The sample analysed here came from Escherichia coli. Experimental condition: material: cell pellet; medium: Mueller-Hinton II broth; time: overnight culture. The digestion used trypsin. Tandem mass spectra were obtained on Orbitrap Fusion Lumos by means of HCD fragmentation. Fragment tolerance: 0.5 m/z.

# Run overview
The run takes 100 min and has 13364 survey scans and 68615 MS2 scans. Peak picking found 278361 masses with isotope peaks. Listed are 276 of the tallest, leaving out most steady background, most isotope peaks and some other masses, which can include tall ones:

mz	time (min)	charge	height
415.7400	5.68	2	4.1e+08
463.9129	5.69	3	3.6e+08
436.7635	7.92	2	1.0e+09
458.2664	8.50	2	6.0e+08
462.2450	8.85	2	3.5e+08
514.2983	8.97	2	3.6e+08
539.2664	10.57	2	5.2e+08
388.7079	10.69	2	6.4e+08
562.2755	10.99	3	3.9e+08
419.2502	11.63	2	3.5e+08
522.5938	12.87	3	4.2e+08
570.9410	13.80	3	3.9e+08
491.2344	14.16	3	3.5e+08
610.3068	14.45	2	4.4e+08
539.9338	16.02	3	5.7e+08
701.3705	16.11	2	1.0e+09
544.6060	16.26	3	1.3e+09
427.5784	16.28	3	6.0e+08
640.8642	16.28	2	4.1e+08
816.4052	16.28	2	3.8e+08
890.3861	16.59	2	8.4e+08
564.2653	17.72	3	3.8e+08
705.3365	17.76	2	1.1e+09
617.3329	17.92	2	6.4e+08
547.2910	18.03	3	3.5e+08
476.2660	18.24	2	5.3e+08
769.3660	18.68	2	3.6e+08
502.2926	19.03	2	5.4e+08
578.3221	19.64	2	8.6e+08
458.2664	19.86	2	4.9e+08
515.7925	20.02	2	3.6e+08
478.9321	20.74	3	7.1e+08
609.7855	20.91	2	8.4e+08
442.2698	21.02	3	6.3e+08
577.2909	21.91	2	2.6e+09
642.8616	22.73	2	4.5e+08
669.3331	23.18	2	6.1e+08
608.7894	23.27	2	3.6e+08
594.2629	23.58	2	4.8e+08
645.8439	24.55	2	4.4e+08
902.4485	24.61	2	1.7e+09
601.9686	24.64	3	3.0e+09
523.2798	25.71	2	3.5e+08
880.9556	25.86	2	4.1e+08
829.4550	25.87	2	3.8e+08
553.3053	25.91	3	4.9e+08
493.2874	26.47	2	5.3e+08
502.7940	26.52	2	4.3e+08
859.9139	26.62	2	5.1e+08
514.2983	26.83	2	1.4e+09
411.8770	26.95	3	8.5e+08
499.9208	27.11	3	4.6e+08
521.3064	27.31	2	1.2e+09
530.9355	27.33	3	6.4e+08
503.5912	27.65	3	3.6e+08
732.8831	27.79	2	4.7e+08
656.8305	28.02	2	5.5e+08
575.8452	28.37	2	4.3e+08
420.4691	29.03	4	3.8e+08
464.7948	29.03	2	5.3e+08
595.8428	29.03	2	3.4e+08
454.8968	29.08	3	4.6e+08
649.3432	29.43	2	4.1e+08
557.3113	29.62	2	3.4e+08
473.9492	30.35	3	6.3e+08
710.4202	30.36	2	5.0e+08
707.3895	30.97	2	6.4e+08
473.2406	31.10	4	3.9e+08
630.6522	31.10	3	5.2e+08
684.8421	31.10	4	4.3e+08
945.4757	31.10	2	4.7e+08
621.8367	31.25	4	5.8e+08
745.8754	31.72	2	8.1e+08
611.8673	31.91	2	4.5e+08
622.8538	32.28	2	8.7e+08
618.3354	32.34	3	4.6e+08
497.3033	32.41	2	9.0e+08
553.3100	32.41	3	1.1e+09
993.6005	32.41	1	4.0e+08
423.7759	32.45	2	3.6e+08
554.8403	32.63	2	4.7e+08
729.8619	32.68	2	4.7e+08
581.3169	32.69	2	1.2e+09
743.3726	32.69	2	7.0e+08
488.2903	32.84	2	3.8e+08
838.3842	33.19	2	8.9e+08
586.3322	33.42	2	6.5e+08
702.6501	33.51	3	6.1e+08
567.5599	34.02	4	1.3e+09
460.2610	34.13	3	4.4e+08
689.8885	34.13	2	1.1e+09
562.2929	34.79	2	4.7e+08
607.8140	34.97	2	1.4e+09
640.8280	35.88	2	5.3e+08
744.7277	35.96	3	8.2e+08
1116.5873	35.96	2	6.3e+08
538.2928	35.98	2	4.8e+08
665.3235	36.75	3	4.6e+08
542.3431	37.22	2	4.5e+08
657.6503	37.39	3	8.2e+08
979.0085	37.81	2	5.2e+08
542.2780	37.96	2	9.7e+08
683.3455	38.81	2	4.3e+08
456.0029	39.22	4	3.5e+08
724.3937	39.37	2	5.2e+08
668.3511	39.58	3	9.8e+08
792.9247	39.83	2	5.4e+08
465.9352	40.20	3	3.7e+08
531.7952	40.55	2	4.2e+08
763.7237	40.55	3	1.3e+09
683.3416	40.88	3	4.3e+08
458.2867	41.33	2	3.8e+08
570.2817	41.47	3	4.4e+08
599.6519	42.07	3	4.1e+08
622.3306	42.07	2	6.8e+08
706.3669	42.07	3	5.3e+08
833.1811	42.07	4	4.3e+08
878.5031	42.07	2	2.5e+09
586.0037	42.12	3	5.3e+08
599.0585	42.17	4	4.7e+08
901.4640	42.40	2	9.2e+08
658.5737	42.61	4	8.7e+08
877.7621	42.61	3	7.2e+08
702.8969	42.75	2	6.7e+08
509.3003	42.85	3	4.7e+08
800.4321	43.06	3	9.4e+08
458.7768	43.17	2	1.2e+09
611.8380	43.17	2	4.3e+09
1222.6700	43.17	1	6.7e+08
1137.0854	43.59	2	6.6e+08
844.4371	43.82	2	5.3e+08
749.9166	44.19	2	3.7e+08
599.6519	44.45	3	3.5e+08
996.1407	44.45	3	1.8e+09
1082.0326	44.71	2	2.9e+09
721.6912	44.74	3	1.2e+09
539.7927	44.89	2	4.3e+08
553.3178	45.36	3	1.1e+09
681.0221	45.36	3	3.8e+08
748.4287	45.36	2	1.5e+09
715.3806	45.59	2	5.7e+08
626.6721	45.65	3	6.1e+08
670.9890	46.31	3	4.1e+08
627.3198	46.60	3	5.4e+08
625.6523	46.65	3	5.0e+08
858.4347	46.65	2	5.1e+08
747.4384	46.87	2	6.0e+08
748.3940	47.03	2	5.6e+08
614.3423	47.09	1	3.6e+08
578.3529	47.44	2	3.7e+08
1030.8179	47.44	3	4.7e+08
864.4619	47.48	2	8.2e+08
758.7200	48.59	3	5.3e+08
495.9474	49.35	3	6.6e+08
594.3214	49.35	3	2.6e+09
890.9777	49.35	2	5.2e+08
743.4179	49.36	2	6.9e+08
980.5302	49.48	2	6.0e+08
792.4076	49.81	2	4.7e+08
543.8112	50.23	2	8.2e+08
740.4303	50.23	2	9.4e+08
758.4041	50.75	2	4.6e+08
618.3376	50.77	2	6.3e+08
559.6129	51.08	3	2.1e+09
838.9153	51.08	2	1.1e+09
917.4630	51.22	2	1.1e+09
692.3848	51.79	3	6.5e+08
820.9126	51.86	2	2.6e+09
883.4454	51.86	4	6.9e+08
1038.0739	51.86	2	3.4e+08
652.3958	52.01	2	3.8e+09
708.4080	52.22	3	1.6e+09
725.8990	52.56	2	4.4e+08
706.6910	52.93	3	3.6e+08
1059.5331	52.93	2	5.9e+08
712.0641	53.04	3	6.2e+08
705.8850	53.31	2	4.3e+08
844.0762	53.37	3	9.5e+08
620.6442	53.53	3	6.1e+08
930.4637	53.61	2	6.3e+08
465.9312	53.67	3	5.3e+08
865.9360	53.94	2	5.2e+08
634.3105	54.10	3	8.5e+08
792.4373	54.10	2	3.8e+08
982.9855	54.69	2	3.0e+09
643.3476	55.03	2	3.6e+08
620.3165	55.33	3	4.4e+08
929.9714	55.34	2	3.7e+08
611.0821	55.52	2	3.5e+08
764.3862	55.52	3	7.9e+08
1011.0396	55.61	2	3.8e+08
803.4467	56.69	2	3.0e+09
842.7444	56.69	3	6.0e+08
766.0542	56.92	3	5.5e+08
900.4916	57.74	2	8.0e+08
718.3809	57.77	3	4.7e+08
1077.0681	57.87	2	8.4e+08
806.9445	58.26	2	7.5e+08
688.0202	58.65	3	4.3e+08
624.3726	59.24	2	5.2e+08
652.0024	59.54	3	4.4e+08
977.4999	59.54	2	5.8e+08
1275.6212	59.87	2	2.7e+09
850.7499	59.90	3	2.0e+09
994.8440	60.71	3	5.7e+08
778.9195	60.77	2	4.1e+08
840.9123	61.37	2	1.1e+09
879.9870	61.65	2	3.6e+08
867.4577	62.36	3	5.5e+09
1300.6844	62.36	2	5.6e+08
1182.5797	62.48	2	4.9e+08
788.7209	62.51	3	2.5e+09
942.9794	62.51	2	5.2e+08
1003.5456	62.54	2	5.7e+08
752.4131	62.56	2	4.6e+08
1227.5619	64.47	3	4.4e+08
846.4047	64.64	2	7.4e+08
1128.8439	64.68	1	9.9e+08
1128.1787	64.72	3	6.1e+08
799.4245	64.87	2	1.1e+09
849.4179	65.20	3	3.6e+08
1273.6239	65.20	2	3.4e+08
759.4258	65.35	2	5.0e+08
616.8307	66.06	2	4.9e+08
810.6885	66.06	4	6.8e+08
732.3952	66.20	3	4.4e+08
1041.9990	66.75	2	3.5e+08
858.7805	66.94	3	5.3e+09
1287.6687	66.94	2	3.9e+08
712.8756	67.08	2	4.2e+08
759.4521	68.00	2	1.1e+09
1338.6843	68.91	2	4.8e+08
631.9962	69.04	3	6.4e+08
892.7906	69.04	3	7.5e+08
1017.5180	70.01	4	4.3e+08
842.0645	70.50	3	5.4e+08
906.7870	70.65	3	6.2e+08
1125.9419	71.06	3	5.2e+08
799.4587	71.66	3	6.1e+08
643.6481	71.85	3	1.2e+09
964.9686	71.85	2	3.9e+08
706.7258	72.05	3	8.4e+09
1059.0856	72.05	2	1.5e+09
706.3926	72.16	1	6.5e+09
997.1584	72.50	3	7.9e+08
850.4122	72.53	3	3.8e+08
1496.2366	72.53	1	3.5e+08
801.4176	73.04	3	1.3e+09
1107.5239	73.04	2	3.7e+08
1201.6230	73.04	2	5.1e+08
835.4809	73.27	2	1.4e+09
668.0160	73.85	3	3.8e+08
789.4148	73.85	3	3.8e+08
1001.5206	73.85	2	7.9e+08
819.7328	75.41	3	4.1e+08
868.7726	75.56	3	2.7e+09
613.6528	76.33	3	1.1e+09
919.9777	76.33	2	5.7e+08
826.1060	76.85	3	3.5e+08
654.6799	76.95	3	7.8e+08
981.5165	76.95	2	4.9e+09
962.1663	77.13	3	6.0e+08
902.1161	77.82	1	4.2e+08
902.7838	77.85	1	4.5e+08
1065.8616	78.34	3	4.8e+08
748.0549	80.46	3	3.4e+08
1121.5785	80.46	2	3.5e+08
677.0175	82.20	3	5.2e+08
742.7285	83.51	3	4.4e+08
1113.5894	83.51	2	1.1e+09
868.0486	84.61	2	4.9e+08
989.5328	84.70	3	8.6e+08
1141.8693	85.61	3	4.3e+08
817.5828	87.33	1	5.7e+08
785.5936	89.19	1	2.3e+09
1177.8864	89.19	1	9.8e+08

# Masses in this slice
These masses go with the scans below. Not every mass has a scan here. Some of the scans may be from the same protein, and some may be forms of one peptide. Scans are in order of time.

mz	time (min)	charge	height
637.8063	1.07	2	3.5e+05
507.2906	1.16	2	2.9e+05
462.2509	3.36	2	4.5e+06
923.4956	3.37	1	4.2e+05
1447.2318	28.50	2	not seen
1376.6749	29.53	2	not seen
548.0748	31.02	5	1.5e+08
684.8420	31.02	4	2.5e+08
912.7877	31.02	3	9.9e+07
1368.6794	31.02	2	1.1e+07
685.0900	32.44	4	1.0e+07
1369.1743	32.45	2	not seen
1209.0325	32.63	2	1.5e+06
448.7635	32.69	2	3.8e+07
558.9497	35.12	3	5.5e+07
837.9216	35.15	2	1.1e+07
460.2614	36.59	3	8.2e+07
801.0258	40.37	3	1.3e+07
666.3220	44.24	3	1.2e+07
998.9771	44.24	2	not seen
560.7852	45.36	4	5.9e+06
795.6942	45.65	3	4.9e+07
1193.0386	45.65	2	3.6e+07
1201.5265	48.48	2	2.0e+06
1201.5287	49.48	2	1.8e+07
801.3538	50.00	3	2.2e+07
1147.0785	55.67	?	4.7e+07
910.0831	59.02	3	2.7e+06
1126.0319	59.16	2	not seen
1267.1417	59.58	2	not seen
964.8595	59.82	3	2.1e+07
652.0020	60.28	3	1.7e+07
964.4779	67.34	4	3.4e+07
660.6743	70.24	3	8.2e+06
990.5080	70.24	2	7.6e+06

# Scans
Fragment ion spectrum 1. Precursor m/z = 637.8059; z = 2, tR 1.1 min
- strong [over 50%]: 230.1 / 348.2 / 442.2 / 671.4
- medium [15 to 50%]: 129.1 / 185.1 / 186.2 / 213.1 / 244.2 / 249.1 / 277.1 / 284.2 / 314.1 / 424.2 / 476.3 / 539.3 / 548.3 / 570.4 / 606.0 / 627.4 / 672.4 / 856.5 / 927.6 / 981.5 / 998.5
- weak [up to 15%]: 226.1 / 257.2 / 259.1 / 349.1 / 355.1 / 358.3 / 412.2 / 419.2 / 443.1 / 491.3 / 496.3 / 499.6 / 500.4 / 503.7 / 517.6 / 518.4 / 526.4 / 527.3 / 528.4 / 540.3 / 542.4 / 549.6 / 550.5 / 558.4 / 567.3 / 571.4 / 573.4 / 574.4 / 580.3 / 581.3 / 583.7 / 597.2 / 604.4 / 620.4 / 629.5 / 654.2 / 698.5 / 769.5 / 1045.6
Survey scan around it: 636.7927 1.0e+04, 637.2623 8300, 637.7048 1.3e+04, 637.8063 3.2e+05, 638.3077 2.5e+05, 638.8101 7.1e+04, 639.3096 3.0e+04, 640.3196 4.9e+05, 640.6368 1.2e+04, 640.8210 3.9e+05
Peptide call: M[+15.9949]EAAGKPTDKPN (prob. 99%)
From: Glutamate decarboxylase beta (gadB, P69911) (or a close relative)
Peak identities: 230.1 (y2+); 358.3 (y3+); 574.4 (y5+); 671.4 (y6+); 856.5 (y8+); 927.6 (y9+); 998.5 (y10+); 277.1 (b2+); 348.2 (b3+); 419.2 (b4+); 476.3 (b5+); 604.4 (b6+); 1045.6 (b10+); 213.1 (y2-NH3+); 981.5 (y10-NH3+); 259.1 (b2-H2O+); 249.1 (a2+); 672.4 (y6+ 13C)

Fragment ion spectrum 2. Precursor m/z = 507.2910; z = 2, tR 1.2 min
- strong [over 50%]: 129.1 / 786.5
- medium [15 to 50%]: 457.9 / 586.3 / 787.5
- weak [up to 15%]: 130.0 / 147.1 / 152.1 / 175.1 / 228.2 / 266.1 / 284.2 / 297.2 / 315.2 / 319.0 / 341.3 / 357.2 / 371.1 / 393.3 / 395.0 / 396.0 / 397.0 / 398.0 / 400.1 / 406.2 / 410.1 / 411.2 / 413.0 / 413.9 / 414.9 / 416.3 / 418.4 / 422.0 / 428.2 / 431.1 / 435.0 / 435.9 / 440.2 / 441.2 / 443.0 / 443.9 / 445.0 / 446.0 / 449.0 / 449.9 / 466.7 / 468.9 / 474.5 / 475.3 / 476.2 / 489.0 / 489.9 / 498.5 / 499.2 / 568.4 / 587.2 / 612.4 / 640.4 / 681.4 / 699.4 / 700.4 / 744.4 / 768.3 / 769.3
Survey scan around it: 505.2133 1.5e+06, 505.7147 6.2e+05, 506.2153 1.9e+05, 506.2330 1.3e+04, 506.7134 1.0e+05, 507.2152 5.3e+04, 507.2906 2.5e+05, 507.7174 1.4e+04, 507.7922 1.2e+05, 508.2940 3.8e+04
Peptide call: VKSISASGHK (prob. 99%)
From: Glutamate decarboxylase beta (gadB, P69911) (or a close relative)
Peak identities: 147.1 (y1+); 284.2 (y2+); 499.2 (y5+); 586.3 (y6+); 699.4 (y7+); 786.5 (y8+); 457.9 (y9++); 228.2 (b2+); 315.2 (b3+); 129.1 (y1-H2O+); 266.1 (y2-H2O+); 681.4 (y7-H2O+); 768.3 (y8-H2O+); 297.2 (b3-H2O+); 428.2 (y4+ or b4+); 587.2 (y6+ 13C); 700.4 (y7+ 13C); 787.5 (y8+ 13C)

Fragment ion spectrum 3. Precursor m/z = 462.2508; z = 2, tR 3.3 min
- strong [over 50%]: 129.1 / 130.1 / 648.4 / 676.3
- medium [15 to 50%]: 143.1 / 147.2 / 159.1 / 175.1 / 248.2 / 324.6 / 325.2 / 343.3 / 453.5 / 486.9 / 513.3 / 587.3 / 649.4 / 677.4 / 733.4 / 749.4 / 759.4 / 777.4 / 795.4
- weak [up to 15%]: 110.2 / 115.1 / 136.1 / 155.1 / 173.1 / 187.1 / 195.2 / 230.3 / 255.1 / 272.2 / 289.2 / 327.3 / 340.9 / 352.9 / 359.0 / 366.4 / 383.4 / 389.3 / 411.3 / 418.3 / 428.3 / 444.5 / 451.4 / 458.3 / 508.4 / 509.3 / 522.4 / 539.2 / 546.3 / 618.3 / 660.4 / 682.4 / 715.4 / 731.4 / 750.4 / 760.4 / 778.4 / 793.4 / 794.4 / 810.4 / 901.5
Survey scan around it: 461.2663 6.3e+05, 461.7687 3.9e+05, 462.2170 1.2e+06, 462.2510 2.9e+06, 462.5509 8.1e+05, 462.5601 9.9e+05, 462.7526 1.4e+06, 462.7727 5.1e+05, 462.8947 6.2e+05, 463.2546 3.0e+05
Peptide call: LGREGYTK (prob. 99%)
From: Glutamate decarboxylase beta (gadB, P69911) (or a close relative)
Peak identities: 147.2 (y1+); 248.2 (y2+); 411.3 (y3+); 810.4 (y7+); 327.3 (b3+); 513.3 (b5+); 676.3 (b6+); 777.4 (b7+); 389.3 (b7++); 129.1 (y1-H2O+); 793.4 (y7-NH3+); 759.4 (b7-H2O+); 143.1 (a2+); 453.5 (prec-H2O++); 136.1 (Imm-Y); 677.4 (b6+ 13C); 778.4 (b7+ 13C)

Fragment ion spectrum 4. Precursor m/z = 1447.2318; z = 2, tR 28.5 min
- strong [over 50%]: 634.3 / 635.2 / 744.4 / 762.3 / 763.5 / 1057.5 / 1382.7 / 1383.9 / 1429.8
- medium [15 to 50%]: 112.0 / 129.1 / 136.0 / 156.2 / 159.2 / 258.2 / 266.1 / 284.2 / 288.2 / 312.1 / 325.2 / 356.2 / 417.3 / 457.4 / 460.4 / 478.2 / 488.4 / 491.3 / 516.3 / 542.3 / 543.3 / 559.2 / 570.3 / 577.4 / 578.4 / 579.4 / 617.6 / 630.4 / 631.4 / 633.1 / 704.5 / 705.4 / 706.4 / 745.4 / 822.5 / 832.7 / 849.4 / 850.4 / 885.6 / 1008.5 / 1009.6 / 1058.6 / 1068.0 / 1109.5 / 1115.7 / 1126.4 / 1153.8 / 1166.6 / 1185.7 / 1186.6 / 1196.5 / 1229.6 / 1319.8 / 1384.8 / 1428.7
Peptide call: RMEAAGKPTDKPNLVC[+57.0215]GPVQIC[+57.0215]WHK picked at isotope +1 (prob. 90%)
From: Glutamate decarboxylase beta (gadB, P69911) (or a close relative)
Peak identities: 284.2 (y2+); 630.4 (y4+); 288.2 (b2+); 417.3 (b3+); 488.4 (b4+); 744.4 (b7+); 1057.5 (b10+); 1185.7 (b11+); 542.3 (b5-NH3+); 460.4 (a4+); 129.1 (y1-H2O+ or a1+); 159.2 (Imm-W); 745.4 (b7+ 13C); 1058.6 (b10+ 13C); 1186.6 (b11+ 13C)

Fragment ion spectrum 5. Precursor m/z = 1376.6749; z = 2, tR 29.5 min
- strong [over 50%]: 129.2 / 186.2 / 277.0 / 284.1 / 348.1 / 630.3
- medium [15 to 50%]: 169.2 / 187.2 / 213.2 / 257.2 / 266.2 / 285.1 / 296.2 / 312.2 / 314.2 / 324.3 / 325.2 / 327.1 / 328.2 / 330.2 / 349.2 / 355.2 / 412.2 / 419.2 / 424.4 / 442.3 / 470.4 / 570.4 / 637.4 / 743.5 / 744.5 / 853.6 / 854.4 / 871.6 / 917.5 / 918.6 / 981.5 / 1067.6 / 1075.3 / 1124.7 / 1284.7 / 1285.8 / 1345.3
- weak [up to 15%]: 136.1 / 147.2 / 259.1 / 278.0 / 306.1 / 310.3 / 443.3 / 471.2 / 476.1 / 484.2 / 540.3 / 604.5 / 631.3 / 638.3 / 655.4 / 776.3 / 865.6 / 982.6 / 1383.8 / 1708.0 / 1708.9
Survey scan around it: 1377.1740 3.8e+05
Compared with scan 1, the neutral mass is about 1477.74 Da heavier. Recurring here: scan 1's b2+, b3+, b4+, b5+ and b6+. Moved by the same mass: that scan's y2+ to 1708.0 (y14+ here).
Peptide call: M[+15.9949]EAAGKPTDKPNLVC[+57.0215]GPVQIC[+57.0215]WHK (prob. 99%)
From: Glutamate decarboxylase beta (gadB, P69911) (or a close relative)
Peak identities: 147.2 (y1+); 284.1 (y2+); 470.4 (y3+); 630.3 (y4+); 743.5 (y5+); 871.6 (y6+); 1067.6 (y8+); 1284.7 (y10+); 1383.8 (y11+); 1708.0 (y14+); 918.6 (y15++); 1075.3 (y18++); 277.0 (b2+); 348.1 (b3+); 419.2 (b4+); 476.1 (b5+); 604.5 (b6+); 917.5 (b9+); 129.2 (y1-H2O+); 266.2 (y2-H2O+); 853.6 (y6-H2O+); 259.1 (b2-H2O+); 330.2 (b3-H2O+); 1124.7 (y9+ or b11-H2O+); 631.3 (y4+ 13C); 744.5 (y5+ 13C); 854.4 (y6-H2O+ 13C); 1285.8 (y10+ 13C); 1708.9 (y14+ 13C)

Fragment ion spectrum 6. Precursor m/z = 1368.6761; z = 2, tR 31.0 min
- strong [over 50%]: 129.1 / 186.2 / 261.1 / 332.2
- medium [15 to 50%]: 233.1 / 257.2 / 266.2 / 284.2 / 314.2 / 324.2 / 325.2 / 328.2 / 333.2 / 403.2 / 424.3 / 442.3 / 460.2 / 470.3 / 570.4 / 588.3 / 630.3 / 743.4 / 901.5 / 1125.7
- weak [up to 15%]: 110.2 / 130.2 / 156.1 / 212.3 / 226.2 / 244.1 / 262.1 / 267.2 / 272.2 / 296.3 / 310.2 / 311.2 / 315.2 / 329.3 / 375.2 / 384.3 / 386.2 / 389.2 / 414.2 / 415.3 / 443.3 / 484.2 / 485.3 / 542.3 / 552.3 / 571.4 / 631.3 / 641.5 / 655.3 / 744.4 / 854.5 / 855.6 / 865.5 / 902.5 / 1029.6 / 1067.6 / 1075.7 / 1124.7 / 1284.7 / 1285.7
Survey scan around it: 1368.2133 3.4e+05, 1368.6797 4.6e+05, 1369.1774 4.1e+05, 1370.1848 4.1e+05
Compared with scan 5, the neutral mass is about 16.00 Da lighter. The peaks in common include that scan's y2+, y3+, y4+, y5+, y8+ and y10+. Moved by the same mass: scan 5's b2+ to 261.1, b3+ to 332.2, b4+ to 403.2, b5+ to 460.2, b6+ to 588.3.
Peptide call: MEAAGKPTDKPNLVC[+57.0215]GPVQIC[+57.0215]WHK (prob. 99%)
From: Glutamate decarboxylase beta (gadB, P69911) (or a close relative)
Peak identities: 284.2 (y2+); 470.3 (y3+); 630.3 (y4+); 743.4 (y5+); 1067.6 (y8+); 1124.7 (y9+); 1284.7 (y10+); 261.1 (b2+); 332.2 (b3+); 403.2 (b4+); 460.2 (b5+); 588.3 (b6+); 901.5 (b9+); 1029.6 (b10+); 129.1 (y1-H2O+); 266.2 (y2-H2O+); 314.2 (b3-H2O+); 442.3 (b5-H2O+); 570.4 (b6-H2O+); 233.1 (a2+); 375.2 (a4+); 854.5 (y14++ or y6-NH3+); 110.2 (Imm-H); 443.3 (b5-H2O+ 13C); 631.3 (y4+ 13C); 744.4 (y5+ 13C); 902.5 (b9+ 13C); 1285.7 (y10+ 13C)

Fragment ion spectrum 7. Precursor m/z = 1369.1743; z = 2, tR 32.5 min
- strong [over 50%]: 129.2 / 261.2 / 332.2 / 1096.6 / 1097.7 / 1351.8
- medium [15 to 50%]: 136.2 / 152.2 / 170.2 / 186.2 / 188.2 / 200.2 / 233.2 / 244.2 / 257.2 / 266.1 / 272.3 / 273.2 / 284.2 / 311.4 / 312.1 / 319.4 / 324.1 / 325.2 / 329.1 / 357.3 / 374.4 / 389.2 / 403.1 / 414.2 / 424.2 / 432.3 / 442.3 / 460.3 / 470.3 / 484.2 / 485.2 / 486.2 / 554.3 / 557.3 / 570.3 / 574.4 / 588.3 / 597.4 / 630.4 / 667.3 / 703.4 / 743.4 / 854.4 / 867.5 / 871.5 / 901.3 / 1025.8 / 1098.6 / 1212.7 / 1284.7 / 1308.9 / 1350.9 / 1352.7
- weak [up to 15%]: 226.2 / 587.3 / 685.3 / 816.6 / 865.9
Peptide call: MEAAGKPTDKPNLVC[+57.0215]GPVQIC[+57.0215]WHK picked at isotope +1 (prob. 80%) / MEAAGKPTDKPN[+0.9840]LVC[+57.0215]GPVQIC[+57.0215]WHK (prob. 5%)
A deamidated peptide is hard to tell from a heavier isotope of the unmodified one.
From: Glutamate decarboxylase beta (gadB, P69911) (or a close relative)
Peak identities, taking the likeliest candidate: 284.2 (y2+); 470.3 (y3+); 630.4 (y4+); 743.4 (y5+); 871.5 (y6+); 1284.7 (y10+); 261.2 (b2+); 332.2 (b3+); 403.1 (b4+); 460.3 (b5+); 588.3 (b6+); 685.3 (b7+); 901.3 (b9+); 129.2 (y1-H2O+); 266.1 (y2-H2O+); 442.3 (b5-H2O+); 570.3 (b6-H2O+); 667.3 (b7-H2O+); 233.2 (a2+); 432.3 (a5+); 1212.7 (a12+); 854.4 (y6-NH3+ or y14++)

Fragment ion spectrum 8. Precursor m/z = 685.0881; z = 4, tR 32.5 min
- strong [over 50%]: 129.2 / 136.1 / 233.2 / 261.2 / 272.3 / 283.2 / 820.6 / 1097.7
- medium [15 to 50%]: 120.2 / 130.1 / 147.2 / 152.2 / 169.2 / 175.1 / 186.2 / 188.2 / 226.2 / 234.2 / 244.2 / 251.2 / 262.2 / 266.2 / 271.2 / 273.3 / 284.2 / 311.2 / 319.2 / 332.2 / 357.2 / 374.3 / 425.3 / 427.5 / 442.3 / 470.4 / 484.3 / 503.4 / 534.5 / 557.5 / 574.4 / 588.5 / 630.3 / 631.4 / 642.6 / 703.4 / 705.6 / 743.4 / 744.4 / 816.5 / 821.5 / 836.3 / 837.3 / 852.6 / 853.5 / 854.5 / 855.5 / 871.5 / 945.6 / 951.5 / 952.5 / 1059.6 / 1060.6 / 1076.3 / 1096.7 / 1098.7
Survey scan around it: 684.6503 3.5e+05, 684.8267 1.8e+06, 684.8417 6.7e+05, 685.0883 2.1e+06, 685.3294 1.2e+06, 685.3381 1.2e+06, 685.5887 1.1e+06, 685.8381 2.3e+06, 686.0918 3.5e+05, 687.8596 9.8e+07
Compared with scan 6, this peptide measures about 0.99 Da heavier. The peaks in common include scan 6's b2+, b3+, b6+, y2+, y3+, y4+ and y5+.
Peptide call: MEAAGKPTDKPN[+0.9840]LVC[+57.0215]GPVQIC[+57.0215]WHK (prob. 50%) / MEAAGKPTDKPNLVC[+57.0215]GPVQIC[+57.0215]WHK picked at isotope +1 (prob. 20%)
A deamidated peptide is hard to tell from a heavier isotope of the unmodified one.
From: Glutamate decarboxylase beta (gadB, P69911) (or a close relative), if the peptide is right
Peak identities, taking the likeliest candidate: 147.2 (y1+); 284.2 (y2+); 470.4 (y3+); 630.3 (y4+); 743.4 (y5+); 871.5 (y6+); 534.5 (y8++); 261.2 (b2+); 332.2 (b3+); 588.5 (b6+); 836.3 (b16++); 703.4 (b20+++); 129.2 (y1-H2O+); 266.2 (y2-H2O+); 233.2 (a2+); 442.3 (b5-H2O+ or b9-H2O++); 631.4 (y4+ 13C); 744.4 (y5+ 13C)

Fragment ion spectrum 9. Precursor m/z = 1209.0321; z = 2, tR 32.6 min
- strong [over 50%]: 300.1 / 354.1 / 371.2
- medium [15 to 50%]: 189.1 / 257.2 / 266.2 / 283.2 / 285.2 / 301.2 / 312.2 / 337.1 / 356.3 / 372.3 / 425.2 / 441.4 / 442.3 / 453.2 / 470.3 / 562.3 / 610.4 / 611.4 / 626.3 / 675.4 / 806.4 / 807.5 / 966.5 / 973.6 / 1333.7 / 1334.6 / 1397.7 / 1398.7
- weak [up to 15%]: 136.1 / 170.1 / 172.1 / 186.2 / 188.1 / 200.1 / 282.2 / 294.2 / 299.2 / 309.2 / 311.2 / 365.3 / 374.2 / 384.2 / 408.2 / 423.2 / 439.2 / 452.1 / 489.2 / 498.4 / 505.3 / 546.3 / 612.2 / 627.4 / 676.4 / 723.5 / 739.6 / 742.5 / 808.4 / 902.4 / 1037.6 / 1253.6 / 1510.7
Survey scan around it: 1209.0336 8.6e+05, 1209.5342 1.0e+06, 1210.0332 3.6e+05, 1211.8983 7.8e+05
Peptide call: NGQAVGTNTIGSSEAC[+57.0215]M[+15.9949]LGGMAM[+15.9949]K (prob. 55%) / NGQAVGTNTIGSSEAC[+57.0215]MLGGM[+15.9949]AM[+15.9949]K (prob. 35%)
The peaks do not settle the modification site.
From: Glutamate decarboxylase beta (gadB, P69911) (or a close relative)
Peak identities, taking the likeliest candidate: 294.2 (y2+); 365.3 (y3+); 723.5 (y7+); 172.1 (b2+); 300.1 (b3+); 371.2 (b4+); 470.3 (b5+); 742.5 (b8+); 282.2 (b3-H2O+); 283.2 (b3-NH3+); 354.1 (b4-NH3+); 453.2 (b5-NH3+); 610.4 (y6+ or b7-H2O+); 372.3 (b4+ 13C)

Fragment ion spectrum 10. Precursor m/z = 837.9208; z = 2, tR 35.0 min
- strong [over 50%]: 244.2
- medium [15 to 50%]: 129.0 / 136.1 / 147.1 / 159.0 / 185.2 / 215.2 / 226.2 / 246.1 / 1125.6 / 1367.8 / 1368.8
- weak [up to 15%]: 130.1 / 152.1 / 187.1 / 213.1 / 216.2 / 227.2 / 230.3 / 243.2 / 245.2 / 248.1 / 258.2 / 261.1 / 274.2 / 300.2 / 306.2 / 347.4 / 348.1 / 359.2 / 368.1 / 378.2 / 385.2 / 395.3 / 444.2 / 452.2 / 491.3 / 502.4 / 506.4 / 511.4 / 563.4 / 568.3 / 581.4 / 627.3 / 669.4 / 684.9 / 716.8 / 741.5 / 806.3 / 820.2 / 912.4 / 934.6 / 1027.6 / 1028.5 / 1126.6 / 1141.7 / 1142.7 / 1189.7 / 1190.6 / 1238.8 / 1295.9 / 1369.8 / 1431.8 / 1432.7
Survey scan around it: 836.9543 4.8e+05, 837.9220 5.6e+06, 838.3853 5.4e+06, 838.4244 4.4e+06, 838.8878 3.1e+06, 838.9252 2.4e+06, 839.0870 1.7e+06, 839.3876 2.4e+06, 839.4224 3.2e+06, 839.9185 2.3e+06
Peptide call: EIPMRPGQLFM[+15.9949]DPK (prob. 98%)
From: Glutamate decarboxylase beta (gadB, P69911) (or a close relative)
Peak identities: 147.1 (y1+); 244.2 (y2+); 359.2 (y3+); 506.4 (y4+); 243.2 (b2+); 627.3 (b5+); 1431.8 (b12+); 129.0 (y1-H2O+); 226.2 (y2-H2O+); 934.6 (y8-NH3+); 215.2 (a2+)

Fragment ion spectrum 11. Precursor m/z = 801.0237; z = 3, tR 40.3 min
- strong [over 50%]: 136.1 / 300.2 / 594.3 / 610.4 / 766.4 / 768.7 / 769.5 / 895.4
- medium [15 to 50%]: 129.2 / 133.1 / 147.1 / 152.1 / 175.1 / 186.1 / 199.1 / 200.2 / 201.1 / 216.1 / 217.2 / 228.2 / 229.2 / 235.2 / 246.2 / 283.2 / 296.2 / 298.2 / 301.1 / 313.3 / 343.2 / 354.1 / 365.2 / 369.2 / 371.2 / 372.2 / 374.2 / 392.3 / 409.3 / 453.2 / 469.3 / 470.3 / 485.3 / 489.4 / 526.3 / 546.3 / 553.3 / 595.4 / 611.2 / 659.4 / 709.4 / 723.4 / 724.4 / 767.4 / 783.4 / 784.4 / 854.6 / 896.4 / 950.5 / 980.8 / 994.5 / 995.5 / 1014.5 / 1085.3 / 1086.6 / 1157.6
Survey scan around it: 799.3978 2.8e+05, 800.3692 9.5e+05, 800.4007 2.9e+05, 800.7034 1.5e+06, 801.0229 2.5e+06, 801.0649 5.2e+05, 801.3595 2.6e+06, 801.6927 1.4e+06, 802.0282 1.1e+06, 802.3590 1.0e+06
Peptide call: NGQAVGTNTIGSSEAC[+57.0215]MLGGMAM[+15.9949]K (prob. 75%) / NGQAVGTNTIGSSEAC[+57.0215]MLGGM[+15.9949]AMK (prob. 15%)
The peaks do not settle the modification site.
From: Glutamate decarboxylase beta (gadB, P69911) (or a close relative)
Peak identities, taking the likeliest candidate: 147.1 (y1+); 365.2 (y3+); 553.3 (y5+); 610.4 (y6+); 723.4 (y7+); 854.6 (y8+); 1014.5 (y9+); 300.2 (b3+); 371.2 (b4+); 470.3 (b5+); 594.3 (b13++); 129.2 (y1-H2O+); 283.2 (b3-NH3+); 354.1 (b4-NH3+); 453.2 (b5-NH3+); 343.2 (a4+); 611.2 (y6+ 13C)

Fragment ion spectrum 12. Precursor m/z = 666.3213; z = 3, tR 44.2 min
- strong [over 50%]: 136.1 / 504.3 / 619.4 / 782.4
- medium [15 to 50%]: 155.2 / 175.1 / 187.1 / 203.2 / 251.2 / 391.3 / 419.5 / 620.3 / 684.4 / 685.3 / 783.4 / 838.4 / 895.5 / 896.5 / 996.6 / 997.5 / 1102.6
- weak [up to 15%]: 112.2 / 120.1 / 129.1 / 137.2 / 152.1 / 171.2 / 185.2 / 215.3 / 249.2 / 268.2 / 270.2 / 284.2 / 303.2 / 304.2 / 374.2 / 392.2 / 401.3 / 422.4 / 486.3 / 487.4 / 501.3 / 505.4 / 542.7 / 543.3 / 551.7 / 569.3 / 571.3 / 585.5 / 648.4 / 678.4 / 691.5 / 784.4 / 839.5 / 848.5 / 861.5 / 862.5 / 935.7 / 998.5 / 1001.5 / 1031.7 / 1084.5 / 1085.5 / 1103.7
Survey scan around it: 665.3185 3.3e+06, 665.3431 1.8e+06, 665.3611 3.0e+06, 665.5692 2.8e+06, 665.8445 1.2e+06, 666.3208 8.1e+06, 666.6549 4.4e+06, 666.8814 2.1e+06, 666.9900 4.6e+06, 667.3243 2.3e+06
Peptide call: [+26.0157]-LKDGEDPGYTLYDLSER (prob. 80%)
From: Glutamate decarboxylase beta (gadB, P69911) (or a close relative), if the peptide is right
Peak identities: 175.1 (y1+); 304.2 (y2+); 504.3 (y4+); 619.4 (y5+); 782.4 (y6+); 895.5 (y7+); 996.6 (y8+); 268.2 (b2+); 569.3 (b5+); 684.4 (b6+); 838.4 (b8+); 1001.5 (b9+); 501.3 (b9++); 1102.6 (b10+); 551.7 (b10++); 374.2 (y3-NH3+); 486.3 (y4-H2O+); 648.4 (y11-H2O++); 251.2 (b2-NH3+); 422.4 (b4-H2O+); 1084.5 (b10-H2O+); 112.2 (a1+); 391.3 (y3+ or b7++); 136.1 (Imm-Y); 505.4 (y4+ 13C); 620.3 (y5+ 13C); 685.3 (b6+ 13C); 783.4 (y6+ 13C); 839.5 (b8+ 13C); 896.5 (y7+ 13C); 997.5 (y8+ 13C); 1085.5 (b10-H2O+ 13C); 1103.7 (b10+ 13C)

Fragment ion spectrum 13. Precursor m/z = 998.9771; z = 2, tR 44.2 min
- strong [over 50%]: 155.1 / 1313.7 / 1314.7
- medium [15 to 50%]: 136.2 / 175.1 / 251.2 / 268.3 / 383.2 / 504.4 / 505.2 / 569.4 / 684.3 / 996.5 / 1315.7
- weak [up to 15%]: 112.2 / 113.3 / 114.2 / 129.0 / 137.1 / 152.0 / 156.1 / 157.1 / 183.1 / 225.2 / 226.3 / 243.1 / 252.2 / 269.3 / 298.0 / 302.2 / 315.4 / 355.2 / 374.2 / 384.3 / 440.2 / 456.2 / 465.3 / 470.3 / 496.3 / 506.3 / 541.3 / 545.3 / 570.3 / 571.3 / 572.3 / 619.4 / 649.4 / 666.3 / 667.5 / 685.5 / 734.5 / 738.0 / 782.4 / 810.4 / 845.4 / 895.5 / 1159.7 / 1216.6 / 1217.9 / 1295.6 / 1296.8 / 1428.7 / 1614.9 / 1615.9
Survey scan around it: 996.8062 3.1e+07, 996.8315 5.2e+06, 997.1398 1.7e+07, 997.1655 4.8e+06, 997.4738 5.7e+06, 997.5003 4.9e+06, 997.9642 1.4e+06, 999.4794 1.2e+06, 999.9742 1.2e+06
Peptide call: [+26.0157]-LKDGEDPGYTLYDLSER (prob. 90%)
From: Glutamate decarboxylase beta (gadB, P69911) (or a close relative)
Peak identities: 175.1 (y1+); 504.4 (y4+); 619.4 (y5+); 782.4 (y6+); 895.5 (y7+); 996.5 (y8+); 1159.7 (y9+); 1216.6 (y10+); 1313.7 (y11+); 1428.7 (y12+); 1614.9 (y14+); 268.3 (b2+); 383.2 (b3+); 440.2 (b4+); 569.4 (b5+); 684.3 (b6+); 374.2 (y3-NH3+); 571.3 (y9-H2O++); 1295.6 (y11-H2O+); 1296.8 (y11-NH3+); 251.2 (b2-NH3+); 666.3 (b6-H2O+); 112.2 (a1+); 355.2 (a3+); 541.3 (a5+); 810.4 (a8+); 136.2 (Imm-Y); 384.3 (b3+ 13C); 505.2 (y4+ 13C); 685.5 (b6+ 13C); 1314.7 (y11+ 13C); 1615.9 (y14+ 13C)

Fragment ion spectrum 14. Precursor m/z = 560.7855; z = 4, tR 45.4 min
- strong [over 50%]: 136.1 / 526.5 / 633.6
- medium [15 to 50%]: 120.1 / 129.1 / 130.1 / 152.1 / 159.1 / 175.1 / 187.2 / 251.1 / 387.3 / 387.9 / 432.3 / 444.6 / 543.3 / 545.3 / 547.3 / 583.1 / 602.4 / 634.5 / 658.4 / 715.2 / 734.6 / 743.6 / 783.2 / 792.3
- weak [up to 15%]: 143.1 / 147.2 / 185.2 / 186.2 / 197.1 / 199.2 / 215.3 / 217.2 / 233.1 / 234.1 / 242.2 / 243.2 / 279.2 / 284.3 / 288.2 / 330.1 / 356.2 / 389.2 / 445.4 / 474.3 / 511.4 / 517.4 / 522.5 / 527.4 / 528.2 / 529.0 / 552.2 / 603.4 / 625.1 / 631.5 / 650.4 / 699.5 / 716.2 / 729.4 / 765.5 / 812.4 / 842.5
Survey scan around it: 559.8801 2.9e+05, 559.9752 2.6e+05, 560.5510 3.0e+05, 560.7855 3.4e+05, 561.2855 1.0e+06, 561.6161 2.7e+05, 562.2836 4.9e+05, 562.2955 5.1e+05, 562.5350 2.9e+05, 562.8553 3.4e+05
Peptide call: LKDGEDPGYTLYDLSERLR (prob. 99%)
From: Glutamate decarboxylase beta (gadB, P69911) (or a close relative)
Peak identities: 175.1 (y1+); 288.2 (y2+); 444.6 (y3+); 387.3 (y6++); 526.5 (y8++); 583.1 (y9++); 633.6 (y10++); 715.2 (y11++); 743.6 (y12++); 792.3 (y13++); 242.2 (b2+); 543.3 (b5+); 658.4 (b6+); 812.4 (b8+); 734.6 (b13++ or y12-H2O++); 136.1 (Imm-Y)

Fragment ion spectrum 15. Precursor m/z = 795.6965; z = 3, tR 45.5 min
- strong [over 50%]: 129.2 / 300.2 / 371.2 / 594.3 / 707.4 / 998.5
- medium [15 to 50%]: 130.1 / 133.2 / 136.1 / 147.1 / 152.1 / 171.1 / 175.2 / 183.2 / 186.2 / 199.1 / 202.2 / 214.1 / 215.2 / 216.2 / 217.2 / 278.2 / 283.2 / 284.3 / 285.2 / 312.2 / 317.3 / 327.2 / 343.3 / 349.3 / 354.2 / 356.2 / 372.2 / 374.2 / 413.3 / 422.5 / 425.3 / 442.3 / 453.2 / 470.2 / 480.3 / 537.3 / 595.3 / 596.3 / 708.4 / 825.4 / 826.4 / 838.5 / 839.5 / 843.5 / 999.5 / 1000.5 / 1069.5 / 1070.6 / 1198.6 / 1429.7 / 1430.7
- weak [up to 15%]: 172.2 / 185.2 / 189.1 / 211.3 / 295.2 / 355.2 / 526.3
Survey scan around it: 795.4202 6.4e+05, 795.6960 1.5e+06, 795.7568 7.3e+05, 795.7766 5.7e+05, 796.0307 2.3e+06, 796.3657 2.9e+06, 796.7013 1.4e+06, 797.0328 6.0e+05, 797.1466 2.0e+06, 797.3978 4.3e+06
Peptide call: NGQAVGTNTIGSSEAC[+57.0215]MLGGMAMK (prob. 99%)
From: Glutamate decarboxylase beta (gadB, P69911) (or a close relative)
Peak identities: 147.1 (y1+); 278.2 (y2+); 349.3 (y3+); 175.2 (y3++); 480.3 (y4+); 537.3 (y5+); 594.3 (y6+); 707.4 (y7+); 838.5 (y8+); 998.5 (y9+); 1069.5 (y10+); 1198.6 (y11+); 1429.7 (y14+); 300.2 (b3+); 371.2 (b4+); 186.2 (b4++); 470.2 (b5+); 843.5 (b9+); 129.2 (y1-H2O+); 283.2 (b3-NH3+); 453.2 (b5-NH3+); 825.4 (b9-H2O+); 826.4 (b9-NH3+); 343.3 (a4+); 442.3 (a5+); 354.2 (b4-NH3+ or y7++); 595.3 (y6+ 13C); 708.4 (y7+ 13C); 839.5 (y8+ 13C); 999.5 (y9+ 13C); 1070.6 (y10+ 13C); 1430.7 (y14+ 13C)

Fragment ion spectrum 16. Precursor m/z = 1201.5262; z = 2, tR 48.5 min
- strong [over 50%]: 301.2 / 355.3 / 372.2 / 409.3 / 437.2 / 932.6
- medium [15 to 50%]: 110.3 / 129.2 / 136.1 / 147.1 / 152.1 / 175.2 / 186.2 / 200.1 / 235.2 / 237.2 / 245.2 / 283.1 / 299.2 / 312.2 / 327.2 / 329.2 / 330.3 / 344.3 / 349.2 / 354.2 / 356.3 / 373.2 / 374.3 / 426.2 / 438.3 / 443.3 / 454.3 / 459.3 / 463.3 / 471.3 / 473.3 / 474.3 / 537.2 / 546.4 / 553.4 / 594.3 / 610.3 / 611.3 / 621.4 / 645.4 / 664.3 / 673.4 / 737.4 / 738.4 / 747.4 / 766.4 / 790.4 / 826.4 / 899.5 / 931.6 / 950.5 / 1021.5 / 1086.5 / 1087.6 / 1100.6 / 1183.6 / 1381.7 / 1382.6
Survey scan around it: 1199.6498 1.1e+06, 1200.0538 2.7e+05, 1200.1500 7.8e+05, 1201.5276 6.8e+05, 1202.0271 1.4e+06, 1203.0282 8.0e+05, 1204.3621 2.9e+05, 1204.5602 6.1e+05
Compared with scan 15, this peptide measures about 16.97 Da heavier. Recurring here: scan 15's y1+, y3+, y5+ and y6+.
Peptide call: N[+0.9840]GQAVGTNTIGSSEAC[+57.0215]M[+15.9949]LGGMAMK (prob. 70%) / N[+0.9840]GQAVGTNTIGSSEAC[+57.0215]MLGGM[+15.9949]AMK (prob. 10%) / NGQ[+0.9840]AVGTNTIGSSEAC[+57.0215]M[+15.9949]LGGMAMK (prob. 5%)
The peaks do not settle the modification site.
From: Glutamate decarboxylase beta (gadB, P69911) (or a close relative)
Peak identities, taking the likeliest candidate: 147.1 (y1+); 349.2 (y3+); 537.2 (y5+); 594.3 (y6+); 301.2 (b3+); 372.2 (b4+); 471.3 (b5+); 129.2 (y1-H2O+); 463.3 (y4-NH3+); 283.1 (b3-H2O+); 354.2 (b4-H2O+); 355.3 (b4-NH3+); 454.3 (b5-NH3+); 826.4 (b9-H2O+); 344.3 (a4+); 443.3 (a5+); 373.2 (b4+ 13C)

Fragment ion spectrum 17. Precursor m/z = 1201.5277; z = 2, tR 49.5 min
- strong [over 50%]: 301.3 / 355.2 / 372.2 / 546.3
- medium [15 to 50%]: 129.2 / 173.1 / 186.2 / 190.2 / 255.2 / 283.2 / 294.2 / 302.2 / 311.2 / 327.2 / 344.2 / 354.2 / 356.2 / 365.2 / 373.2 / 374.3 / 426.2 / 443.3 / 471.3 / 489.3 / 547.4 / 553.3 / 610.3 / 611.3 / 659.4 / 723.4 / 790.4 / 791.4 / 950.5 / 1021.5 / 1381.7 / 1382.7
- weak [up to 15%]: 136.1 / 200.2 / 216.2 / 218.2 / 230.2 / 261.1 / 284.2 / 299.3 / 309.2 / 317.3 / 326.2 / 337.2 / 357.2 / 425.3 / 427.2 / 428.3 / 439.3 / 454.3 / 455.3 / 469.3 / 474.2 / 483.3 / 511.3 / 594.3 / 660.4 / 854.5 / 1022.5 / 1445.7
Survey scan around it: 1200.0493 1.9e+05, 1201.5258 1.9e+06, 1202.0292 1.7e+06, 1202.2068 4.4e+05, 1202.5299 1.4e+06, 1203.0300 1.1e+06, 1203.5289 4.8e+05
Peptide call: N[+0.9840]GQAVGTNTIGSSEAC[+57.0215]MLGGMAM[+15.9949]K (prob. 80%)
From: Glutamate decarboxylase beta (gadB, P69911) (or a close relative), if the peptide is right
Peak identities: 294.2 (y2+); 365.2 (y3+); 553.3 (y5+); 610.3 (y6+); 723.4 (y7+); 854.5 (y8+); 1445.7 (y14+); 173.1 (b2+); 301.3 (b3+); 372.2 (b4+); 471.3 (b5+); 129.2 (y1-H2O+); 283.2 (b3-H2O+); 354.2 (b4-H2O+); 355.2 (b4-NH3+); 454.3 (b5-NH3+); 511.3 (b6-NH3+); 344.2 (a4+); 443.3 (a5+); 373.2 (b4+ 13C)

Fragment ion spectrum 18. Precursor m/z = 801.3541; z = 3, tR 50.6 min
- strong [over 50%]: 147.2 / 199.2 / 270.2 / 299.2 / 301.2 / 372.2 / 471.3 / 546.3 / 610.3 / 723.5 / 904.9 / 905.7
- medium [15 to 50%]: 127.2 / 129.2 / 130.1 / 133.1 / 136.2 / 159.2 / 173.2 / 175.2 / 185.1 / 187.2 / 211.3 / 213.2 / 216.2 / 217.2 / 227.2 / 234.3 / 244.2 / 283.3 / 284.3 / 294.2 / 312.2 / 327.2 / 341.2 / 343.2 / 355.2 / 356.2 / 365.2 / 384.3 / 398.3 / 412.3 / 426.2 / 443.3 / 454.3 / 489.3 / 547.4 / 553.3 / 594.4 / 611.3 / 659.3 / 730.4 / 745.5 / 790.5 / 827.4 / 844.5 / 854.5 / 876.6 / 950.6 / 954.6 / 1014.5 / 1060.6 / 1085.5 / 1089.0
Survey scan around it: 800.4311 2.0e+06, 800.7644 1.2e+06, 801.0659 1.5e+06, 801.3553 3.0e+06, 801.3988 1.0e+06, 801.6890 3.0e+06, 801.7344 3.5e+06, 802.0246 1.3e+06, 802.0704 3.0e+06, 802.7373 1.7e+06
Peptide call: N[+0.9840]GQAVGTNTIGSSEAC[+57.0215]MLGGMAM[+15.9949]K (prob. 90%)
From: Glutamate decarboxylase beta (gadB, P69911) (or a close relative)
Peak identities: 147.2 (y1+); 294.2 (y2+); 365.2 (y3+); 553.3 (y5+); 610.3 (y6+); 854.5 (y8+); 1085.5 (y10+); 173.2 (b2+); 301.2 (b3+); 372.2 (b4+); 471.3 (b5+); 844.5 (b9+); 659.3 (b14++); 129.2 (y1-H2O+); 283.3 (b3-H2O+); 827.4 (b9-NH3+); 723.5 (y7+ or y14++); 1014.5 (y9+ or b11+); 611.3 (y6+ 13C)

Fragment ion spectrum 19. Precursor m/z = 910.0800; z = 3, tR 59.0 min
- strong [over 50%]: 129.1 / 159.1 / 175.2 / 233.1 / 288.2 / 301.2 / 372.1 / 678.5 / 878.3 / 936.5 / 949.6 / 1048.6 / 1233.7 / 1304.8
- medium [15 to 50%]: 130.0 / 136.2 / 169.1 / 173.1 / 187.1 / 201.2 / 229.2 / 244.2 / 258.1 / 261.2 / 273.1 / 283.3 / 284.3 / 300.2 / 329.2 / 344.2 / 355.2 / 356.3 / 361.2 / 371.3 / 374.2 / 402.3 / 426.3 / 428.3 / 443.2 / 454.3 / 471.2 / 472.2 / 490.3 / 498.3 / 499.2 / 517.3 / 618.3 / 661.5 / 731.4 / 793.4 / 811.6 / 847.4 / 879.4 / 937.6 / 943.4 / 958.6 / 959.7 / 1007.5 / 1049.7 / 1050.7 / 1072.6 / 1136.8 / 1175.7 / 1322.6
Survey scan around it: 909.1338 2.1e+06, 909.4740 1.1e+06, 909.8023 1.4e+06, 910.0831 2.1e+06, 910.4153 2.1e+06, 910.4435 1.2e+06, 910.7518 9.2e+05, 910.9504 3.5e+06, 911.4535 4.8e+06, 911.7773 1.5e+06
Against scan 18, this peptide measures about 326.18 Da heavier. The peaks in common include scan 18's b2+, b3+, b4+ and b5+. Shifted by that mass: scan 18's y6+ to 936.5 (y8+ here).
Peptide call: N[+0.9840]GQAVGTNTIGSSEAC[+57.0215]MLGGMAMKWR (prob. 90%)
From: Glutamate decarboxylase beta (gadB, P69911) (or a close relative)
Peak identities: 175.2 (y1+); 361.2 (y2+); 936.5 (y8+); 943.4 (y17++); 173.1 (b2+); 301.2 (b3+); 372.1 (b4+); 471.2 (b5+); 1322.6 (y11-H2O+); 355.2 (b4-NH3+); 454.3 (b5-NH3+); 273.1 (a3+); 443.2 (a5+); 344.2 (y2-NH3+ or a4+); 159.1 (Imm-W); 937.6 (y8+ 13C)

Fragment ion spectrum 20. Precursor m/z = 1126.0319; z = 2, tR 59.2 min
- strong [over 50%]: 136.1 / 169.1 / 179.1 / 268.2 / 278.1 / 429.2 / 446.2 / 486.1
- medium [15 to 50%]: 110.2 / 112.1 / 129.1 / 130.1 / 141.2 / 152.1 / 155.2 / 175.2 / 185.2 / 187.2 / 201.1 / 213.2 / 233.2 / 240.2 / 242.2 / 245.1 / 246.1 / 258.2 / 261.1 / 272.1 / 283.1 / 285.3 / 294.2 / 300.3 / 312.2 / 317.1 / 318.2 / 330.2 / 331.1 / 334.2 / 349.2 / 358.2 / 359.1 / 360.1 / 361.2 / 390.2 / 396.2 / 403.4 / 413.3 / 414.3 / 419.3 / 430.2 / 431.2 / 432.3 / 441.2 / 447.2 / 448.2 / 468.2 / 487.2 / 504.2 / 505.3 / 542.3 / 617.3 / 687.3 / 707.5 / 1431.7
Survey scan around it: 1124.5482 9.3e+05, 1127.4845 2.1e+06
Peptide call: LGPYEFIC[+57.0215]TGRPDEGIPAVC[+57.0215] (prob. 90%)
From: Glutamate decarboxylase beta (gadB, P69911) (or a close relative)
Peak identities: 179.1 (y1+); 278.1 (y2+); 349.2 (y3+); 446.2 (y4+); 1431.7 (y13+); 268.2 (b3+); 431.2 (b4+); 413.3 (b4-H2O+); 542.3 (b5-H2O+); 240.2 (a3+); 403.4 (a4+); 707.5 (b6+ or y13-H2O++); 136.1 (Imm-Y)

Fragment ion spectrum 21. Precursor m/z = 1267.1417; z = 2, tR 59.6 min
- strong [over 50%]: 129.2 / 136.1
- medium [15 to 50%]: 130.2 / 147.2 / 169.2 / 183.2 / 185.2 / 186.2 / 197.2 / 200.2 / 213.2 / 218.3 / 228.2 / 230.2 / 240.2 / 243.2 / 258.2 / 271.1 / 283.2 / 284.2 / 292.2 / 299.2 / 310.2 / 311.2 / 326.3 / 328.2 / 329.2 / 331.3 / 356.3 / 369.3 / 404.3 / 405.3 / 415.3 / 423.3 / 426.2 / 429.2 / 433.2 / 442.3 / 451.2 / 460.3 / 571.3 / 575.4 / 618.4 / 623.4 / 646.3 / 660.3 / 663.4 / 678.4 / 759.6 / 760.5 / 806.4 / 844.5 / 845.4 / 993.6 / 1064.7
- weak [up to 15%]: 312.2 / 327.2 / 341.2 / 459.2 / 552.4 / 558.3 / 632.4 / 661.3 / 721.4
Peptide call: EGYTKVQNASYQVAAYLADEIAK picked at isotope +1 (prob. 95%)
From: Glutamate decarboxylase beta (gadB, P69911) (or a close relative)
Peak identities: 147.2 (y1+); 218.3 (y2+); 331.3 (y3+); 460.3 (y4+); 575.4 (y5+); 646.3 (y6+); 759.6 (y7+); 993.6 (y9+); 1064.7 (y10+); 451.2 (b4+); 678.4 (b6+); 806.4 (b7+); 129.2 (y1-H2O+); 200.2 (y2-H2O+); 442.3 (y4-H2O+); 558.3 (y5-NH3+); 169.2 (b2-H2O+); 433.2 (b4-H2O+); 660.3 (b6-H2O+); 423.3 (a4+); 136.1 (Imm-Y)

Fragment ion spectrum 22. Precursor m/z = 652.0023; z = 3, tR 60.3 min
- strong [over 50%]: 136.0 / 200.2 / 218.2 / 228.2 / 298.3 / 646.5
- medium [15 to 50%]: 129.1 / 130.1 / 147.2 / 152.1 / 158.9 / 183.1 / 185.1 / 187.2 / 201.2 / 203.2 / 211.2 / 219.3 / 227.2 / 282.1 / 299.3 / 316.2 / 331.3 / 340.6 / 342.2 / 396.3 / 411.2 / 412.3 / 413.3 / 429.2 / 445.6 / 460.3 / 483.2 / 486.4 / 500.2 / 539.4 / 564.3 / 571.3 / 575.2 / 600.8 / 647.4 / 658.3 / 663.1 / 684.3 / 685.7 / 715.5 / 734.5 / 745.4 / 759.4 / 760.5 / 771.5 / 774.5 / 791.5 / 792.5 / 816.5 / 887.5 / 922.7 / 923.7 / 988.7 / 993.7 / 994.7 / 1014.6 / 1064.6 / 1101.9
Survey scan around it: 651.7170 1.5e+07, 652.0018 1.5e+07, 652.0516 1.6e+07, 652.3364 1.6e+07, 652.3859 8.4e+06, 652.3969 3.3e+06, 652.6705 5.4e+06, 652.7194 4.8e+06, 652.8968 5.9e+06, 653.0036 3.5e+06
Peptide call: VQNASYQVAAYLADEIAK (prob. 99%)
From: Glutamate decarboxylase beta (gadB, P69911) (or a close relative)
Peak identities: 147.2 (y1+); 218.2 (y2+); 331.3 (y3+); 460.3 (y4+); 575.2 (y5+); 759.4 (y7+); 922.7 (y8+); 993.7 (y9+); 1064.6 (y10+); 771.5 (y14++); 228.2 (b2+); 342.2 (b3+); 413.3 (b4+); 500.2 (b5+); 791.5 (b7+); 129.1 (y1-H2O+); 211.2 (b2-NH3+); 1014.6 (b10-H2O+); 200.2 (a2+ or y2-H2O+); 396.3 (b4-NH3+ or b7++); 646.5 (y6+ or y12++); 136.0 (Imm-Y); 760.5 (y7+ 13C); 792.5 (b7+ 13C)

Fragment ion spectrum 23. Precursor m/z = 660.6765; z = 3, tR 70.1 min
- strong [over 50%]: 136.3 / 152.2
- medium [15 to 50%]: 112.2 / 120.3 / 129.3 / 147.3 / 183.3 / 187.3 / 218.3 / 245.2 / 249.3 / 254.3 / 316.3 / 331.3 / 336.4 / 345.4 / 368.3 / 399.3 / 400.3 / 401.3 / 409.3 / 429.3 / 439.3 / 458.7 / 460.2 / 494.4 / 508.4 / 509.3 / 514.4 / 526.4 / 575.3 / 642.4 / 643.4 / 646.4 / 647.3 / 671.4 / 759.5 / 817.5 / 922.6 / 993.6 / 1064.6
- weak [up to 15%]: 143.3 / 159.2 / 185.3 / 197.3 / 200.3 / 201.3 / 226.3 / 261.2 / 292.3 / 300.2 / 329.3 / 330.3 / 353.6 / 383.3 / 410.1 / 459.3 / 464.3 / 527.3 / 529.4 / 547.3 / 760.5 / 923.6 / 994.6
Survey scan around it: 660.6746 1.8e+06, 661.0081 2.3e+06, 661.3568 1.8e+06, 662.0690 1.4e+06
Against scan 22, this peptide measures about 26.02 Da heavier. Recurring here: scan 22's y2+, y3+, y4+, y5+, y7+, y8+, y9+ and y10+. Shifted by that mass: that scan's b2+ to 254.3, b3+ to 368.3, b4+ to 439.3, b5+ to 526.4, b7+ to 817.5.
Peptide call: [+26.0157]-VQNASYQVAAYLADEIAK (prob. 90%)
From: Glutamate decarboxylase beta (gadB, P69911) (or a close relative)
Peak identities: 147.3 (y1+); 218.3 (y2+); 331.3 (y3+); 460.2 (y4+); 575.3 (y5+); 646.4 (y6+); 759.5 (y7+); 922.6 (y8+); 993.6 (y9+); 1064.6 (y10+); 254.3 (b2+); 368.3 (b3+); 439.3 (b4+); 526.4 (b5+); 817.5 (b7+); 494.4 (b9++); 200.3 (y2-H2O+); 508.4 (b5-H2O+); 671.4 (b6-H2O+); 226.3 (a2+); 136.3 (Imm-Y); 527.3 (b5+ 13C); 647.3 (y6+ 13C); 760.5 (y7+ 13C); 923.6 (y8+ 13C); 994.6 (y9+ 13C)

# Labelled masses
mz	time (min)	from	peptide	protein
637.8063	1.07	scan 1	M[+15.9949]EAAGKPTDKPN	gadB (or a close relative)
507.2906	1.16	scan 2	VKSISASGHK	gadB (or a close relative)
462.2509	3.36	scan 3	LGREGYTK	gadB (or a close relative)
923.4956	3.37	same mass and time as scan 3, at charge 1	LGREGYTK	gadB (or a close relative)
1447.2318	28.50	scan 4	RMEAAGKPTDKPNLVC[+57.0215]GPVQIC[+57.0215]WHK picked at isotope +1	gadB (or a close relative)
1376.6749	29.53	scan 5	M[+15.9949]EAAGKPTDKPNLVC[+57.0215]GPVQIC[+57.0215]WHK	gadB (or a close relative)
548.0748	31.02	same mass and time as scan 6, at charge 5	MEAAGKPTDKPNLVC[+57.0215]GPVQIC[+57.0215]WHK	gadB (or a close relative)
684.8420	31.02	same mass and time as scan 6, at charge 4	MEAAGKPTDKPNLVC[+57.0215]GPVQIC[+57.0215]WHK	gadB (or a close relative)
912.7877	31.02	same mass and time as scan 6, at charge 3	MEAAGKPTDKPNLVC[+57.0215]GPVQIC[+57.0215]WHK	gadB (or a close relative)
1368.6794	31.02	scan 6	MEAAGKPTDKPNLVC[+57.0215]GPVQIC[+57.0215]WHK	gadB (or a close relative)
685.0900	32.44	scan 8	MEAAGKPTDKPN[+0.9840]LVC[+57.0215]GPVQIC[+57.0215]WHK (uncertain)	gadB (or a close relative), if the peptide is right
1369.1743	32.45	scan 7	MEAAGKPTDKPNLVC[+57.0215]GPVQIC[+57.0215]WHK picked at isotope +1 (uncertain)	gadB (or a close relative)
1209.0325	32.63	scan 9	NGQAVGTNTIGSSEAC[+57.0215]M[+15.9949]LGGMAM[+15.9949]K (site uncertain)	gadB (or a close relative)
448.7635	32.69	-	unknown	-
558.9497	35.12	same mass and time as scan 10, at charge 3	EIPMRPGQLFM[+15.9949]DPK	gadB (or a close relative)
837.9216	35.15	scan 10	EIPMRPGQLFM[+15.9949]DPK	gadB (or a close relative)
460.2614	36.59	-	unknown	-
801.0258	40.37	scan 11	NGQAVGTNTIGSSEAC[+57.0215]MLGGMAM[+15.9949]K (site uncertain)	gadB (or a close relative)
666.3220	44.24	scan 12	[+26.0157]-LKDGEDPGYTLYDLSER (uncertain)	gadB (or a close relative), if the peptide is right
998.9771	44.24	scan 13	[+26.0157]-LKDGEDPGYTLYDLSER	gadB (or a close relative)
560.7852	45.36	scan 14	LKDGEDPGYTLYDLSERLR	gadB (or a close relative)
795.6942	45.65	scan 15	NGQAVGTNTIGSSEAC[+57.0215]MLGGMAMK	gadB (or a close relative)
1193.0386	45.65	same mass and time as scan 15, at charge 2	NGQAVGTNTIGSSEAC[+57.0215]MLGGMAMK	gadB (or a close relative)
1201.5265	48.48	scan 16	N[+0.9840]GQAVGTNTIGSSEAC[+57.0215]M[+15.9949]LGGMAMK (site uncertain)	gadB (or a close relative)
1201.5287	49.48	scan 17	N[+0.9840]GQAVGTNTIGSSEAC[+57.0215]MLGGMAM[+15.9949]K (uncertain)	gadB (or a close relative), if the peptide is right
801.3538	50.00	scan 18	N[+0.9840]GQAVGTNTIGSSEAC[+57.0215]MLGGMAM[+15.9949]K	gadB (or a close relative)
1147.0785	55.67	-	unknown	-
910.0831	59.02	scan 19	N[+0.9840]GQAVGTNTIGSSEAC[+57.0215]MLGGMAMKWR	gadB (or a close relative)
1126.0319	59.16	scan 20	LGPYEFIC[+57.0215]TGRPDEGIPAVC[+57.0215]	gadB (or a close relative)
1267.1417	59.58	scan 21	EGYTKVQNASYQVAAYLADEIAK picked at isotope +1	gadB (or a close relative)
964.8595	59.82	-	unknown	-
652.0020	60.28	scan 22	VQNASYQVAAYLADEIAK	gadB (or a close relative)
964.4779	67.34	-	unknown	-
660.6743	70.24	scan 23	[+26.0157]-VQNASYQVAAYLADEIAK	gadB (or a close relative)
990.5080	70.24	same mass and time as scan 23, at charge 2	[+26.0157]-VQNASYQVAAYLADEIAK	gadB (or a close relative)

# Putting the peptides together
- Scans 1, 2, 3, 4, 5, 6, 7, 9, 10, 11, 13, 14, 15, 16, 18, 19, 20, 21, 22 and 23: 13 peptides of Glutamate decarboxylase beta (gadB, P69911). These scans cover residues 115-140, 144-168, 179-192, 267-276, 334-379 and 382-400 of its 466 residues. Each could also come from a close relative. Scans 8, 12 and 17 may belong here too.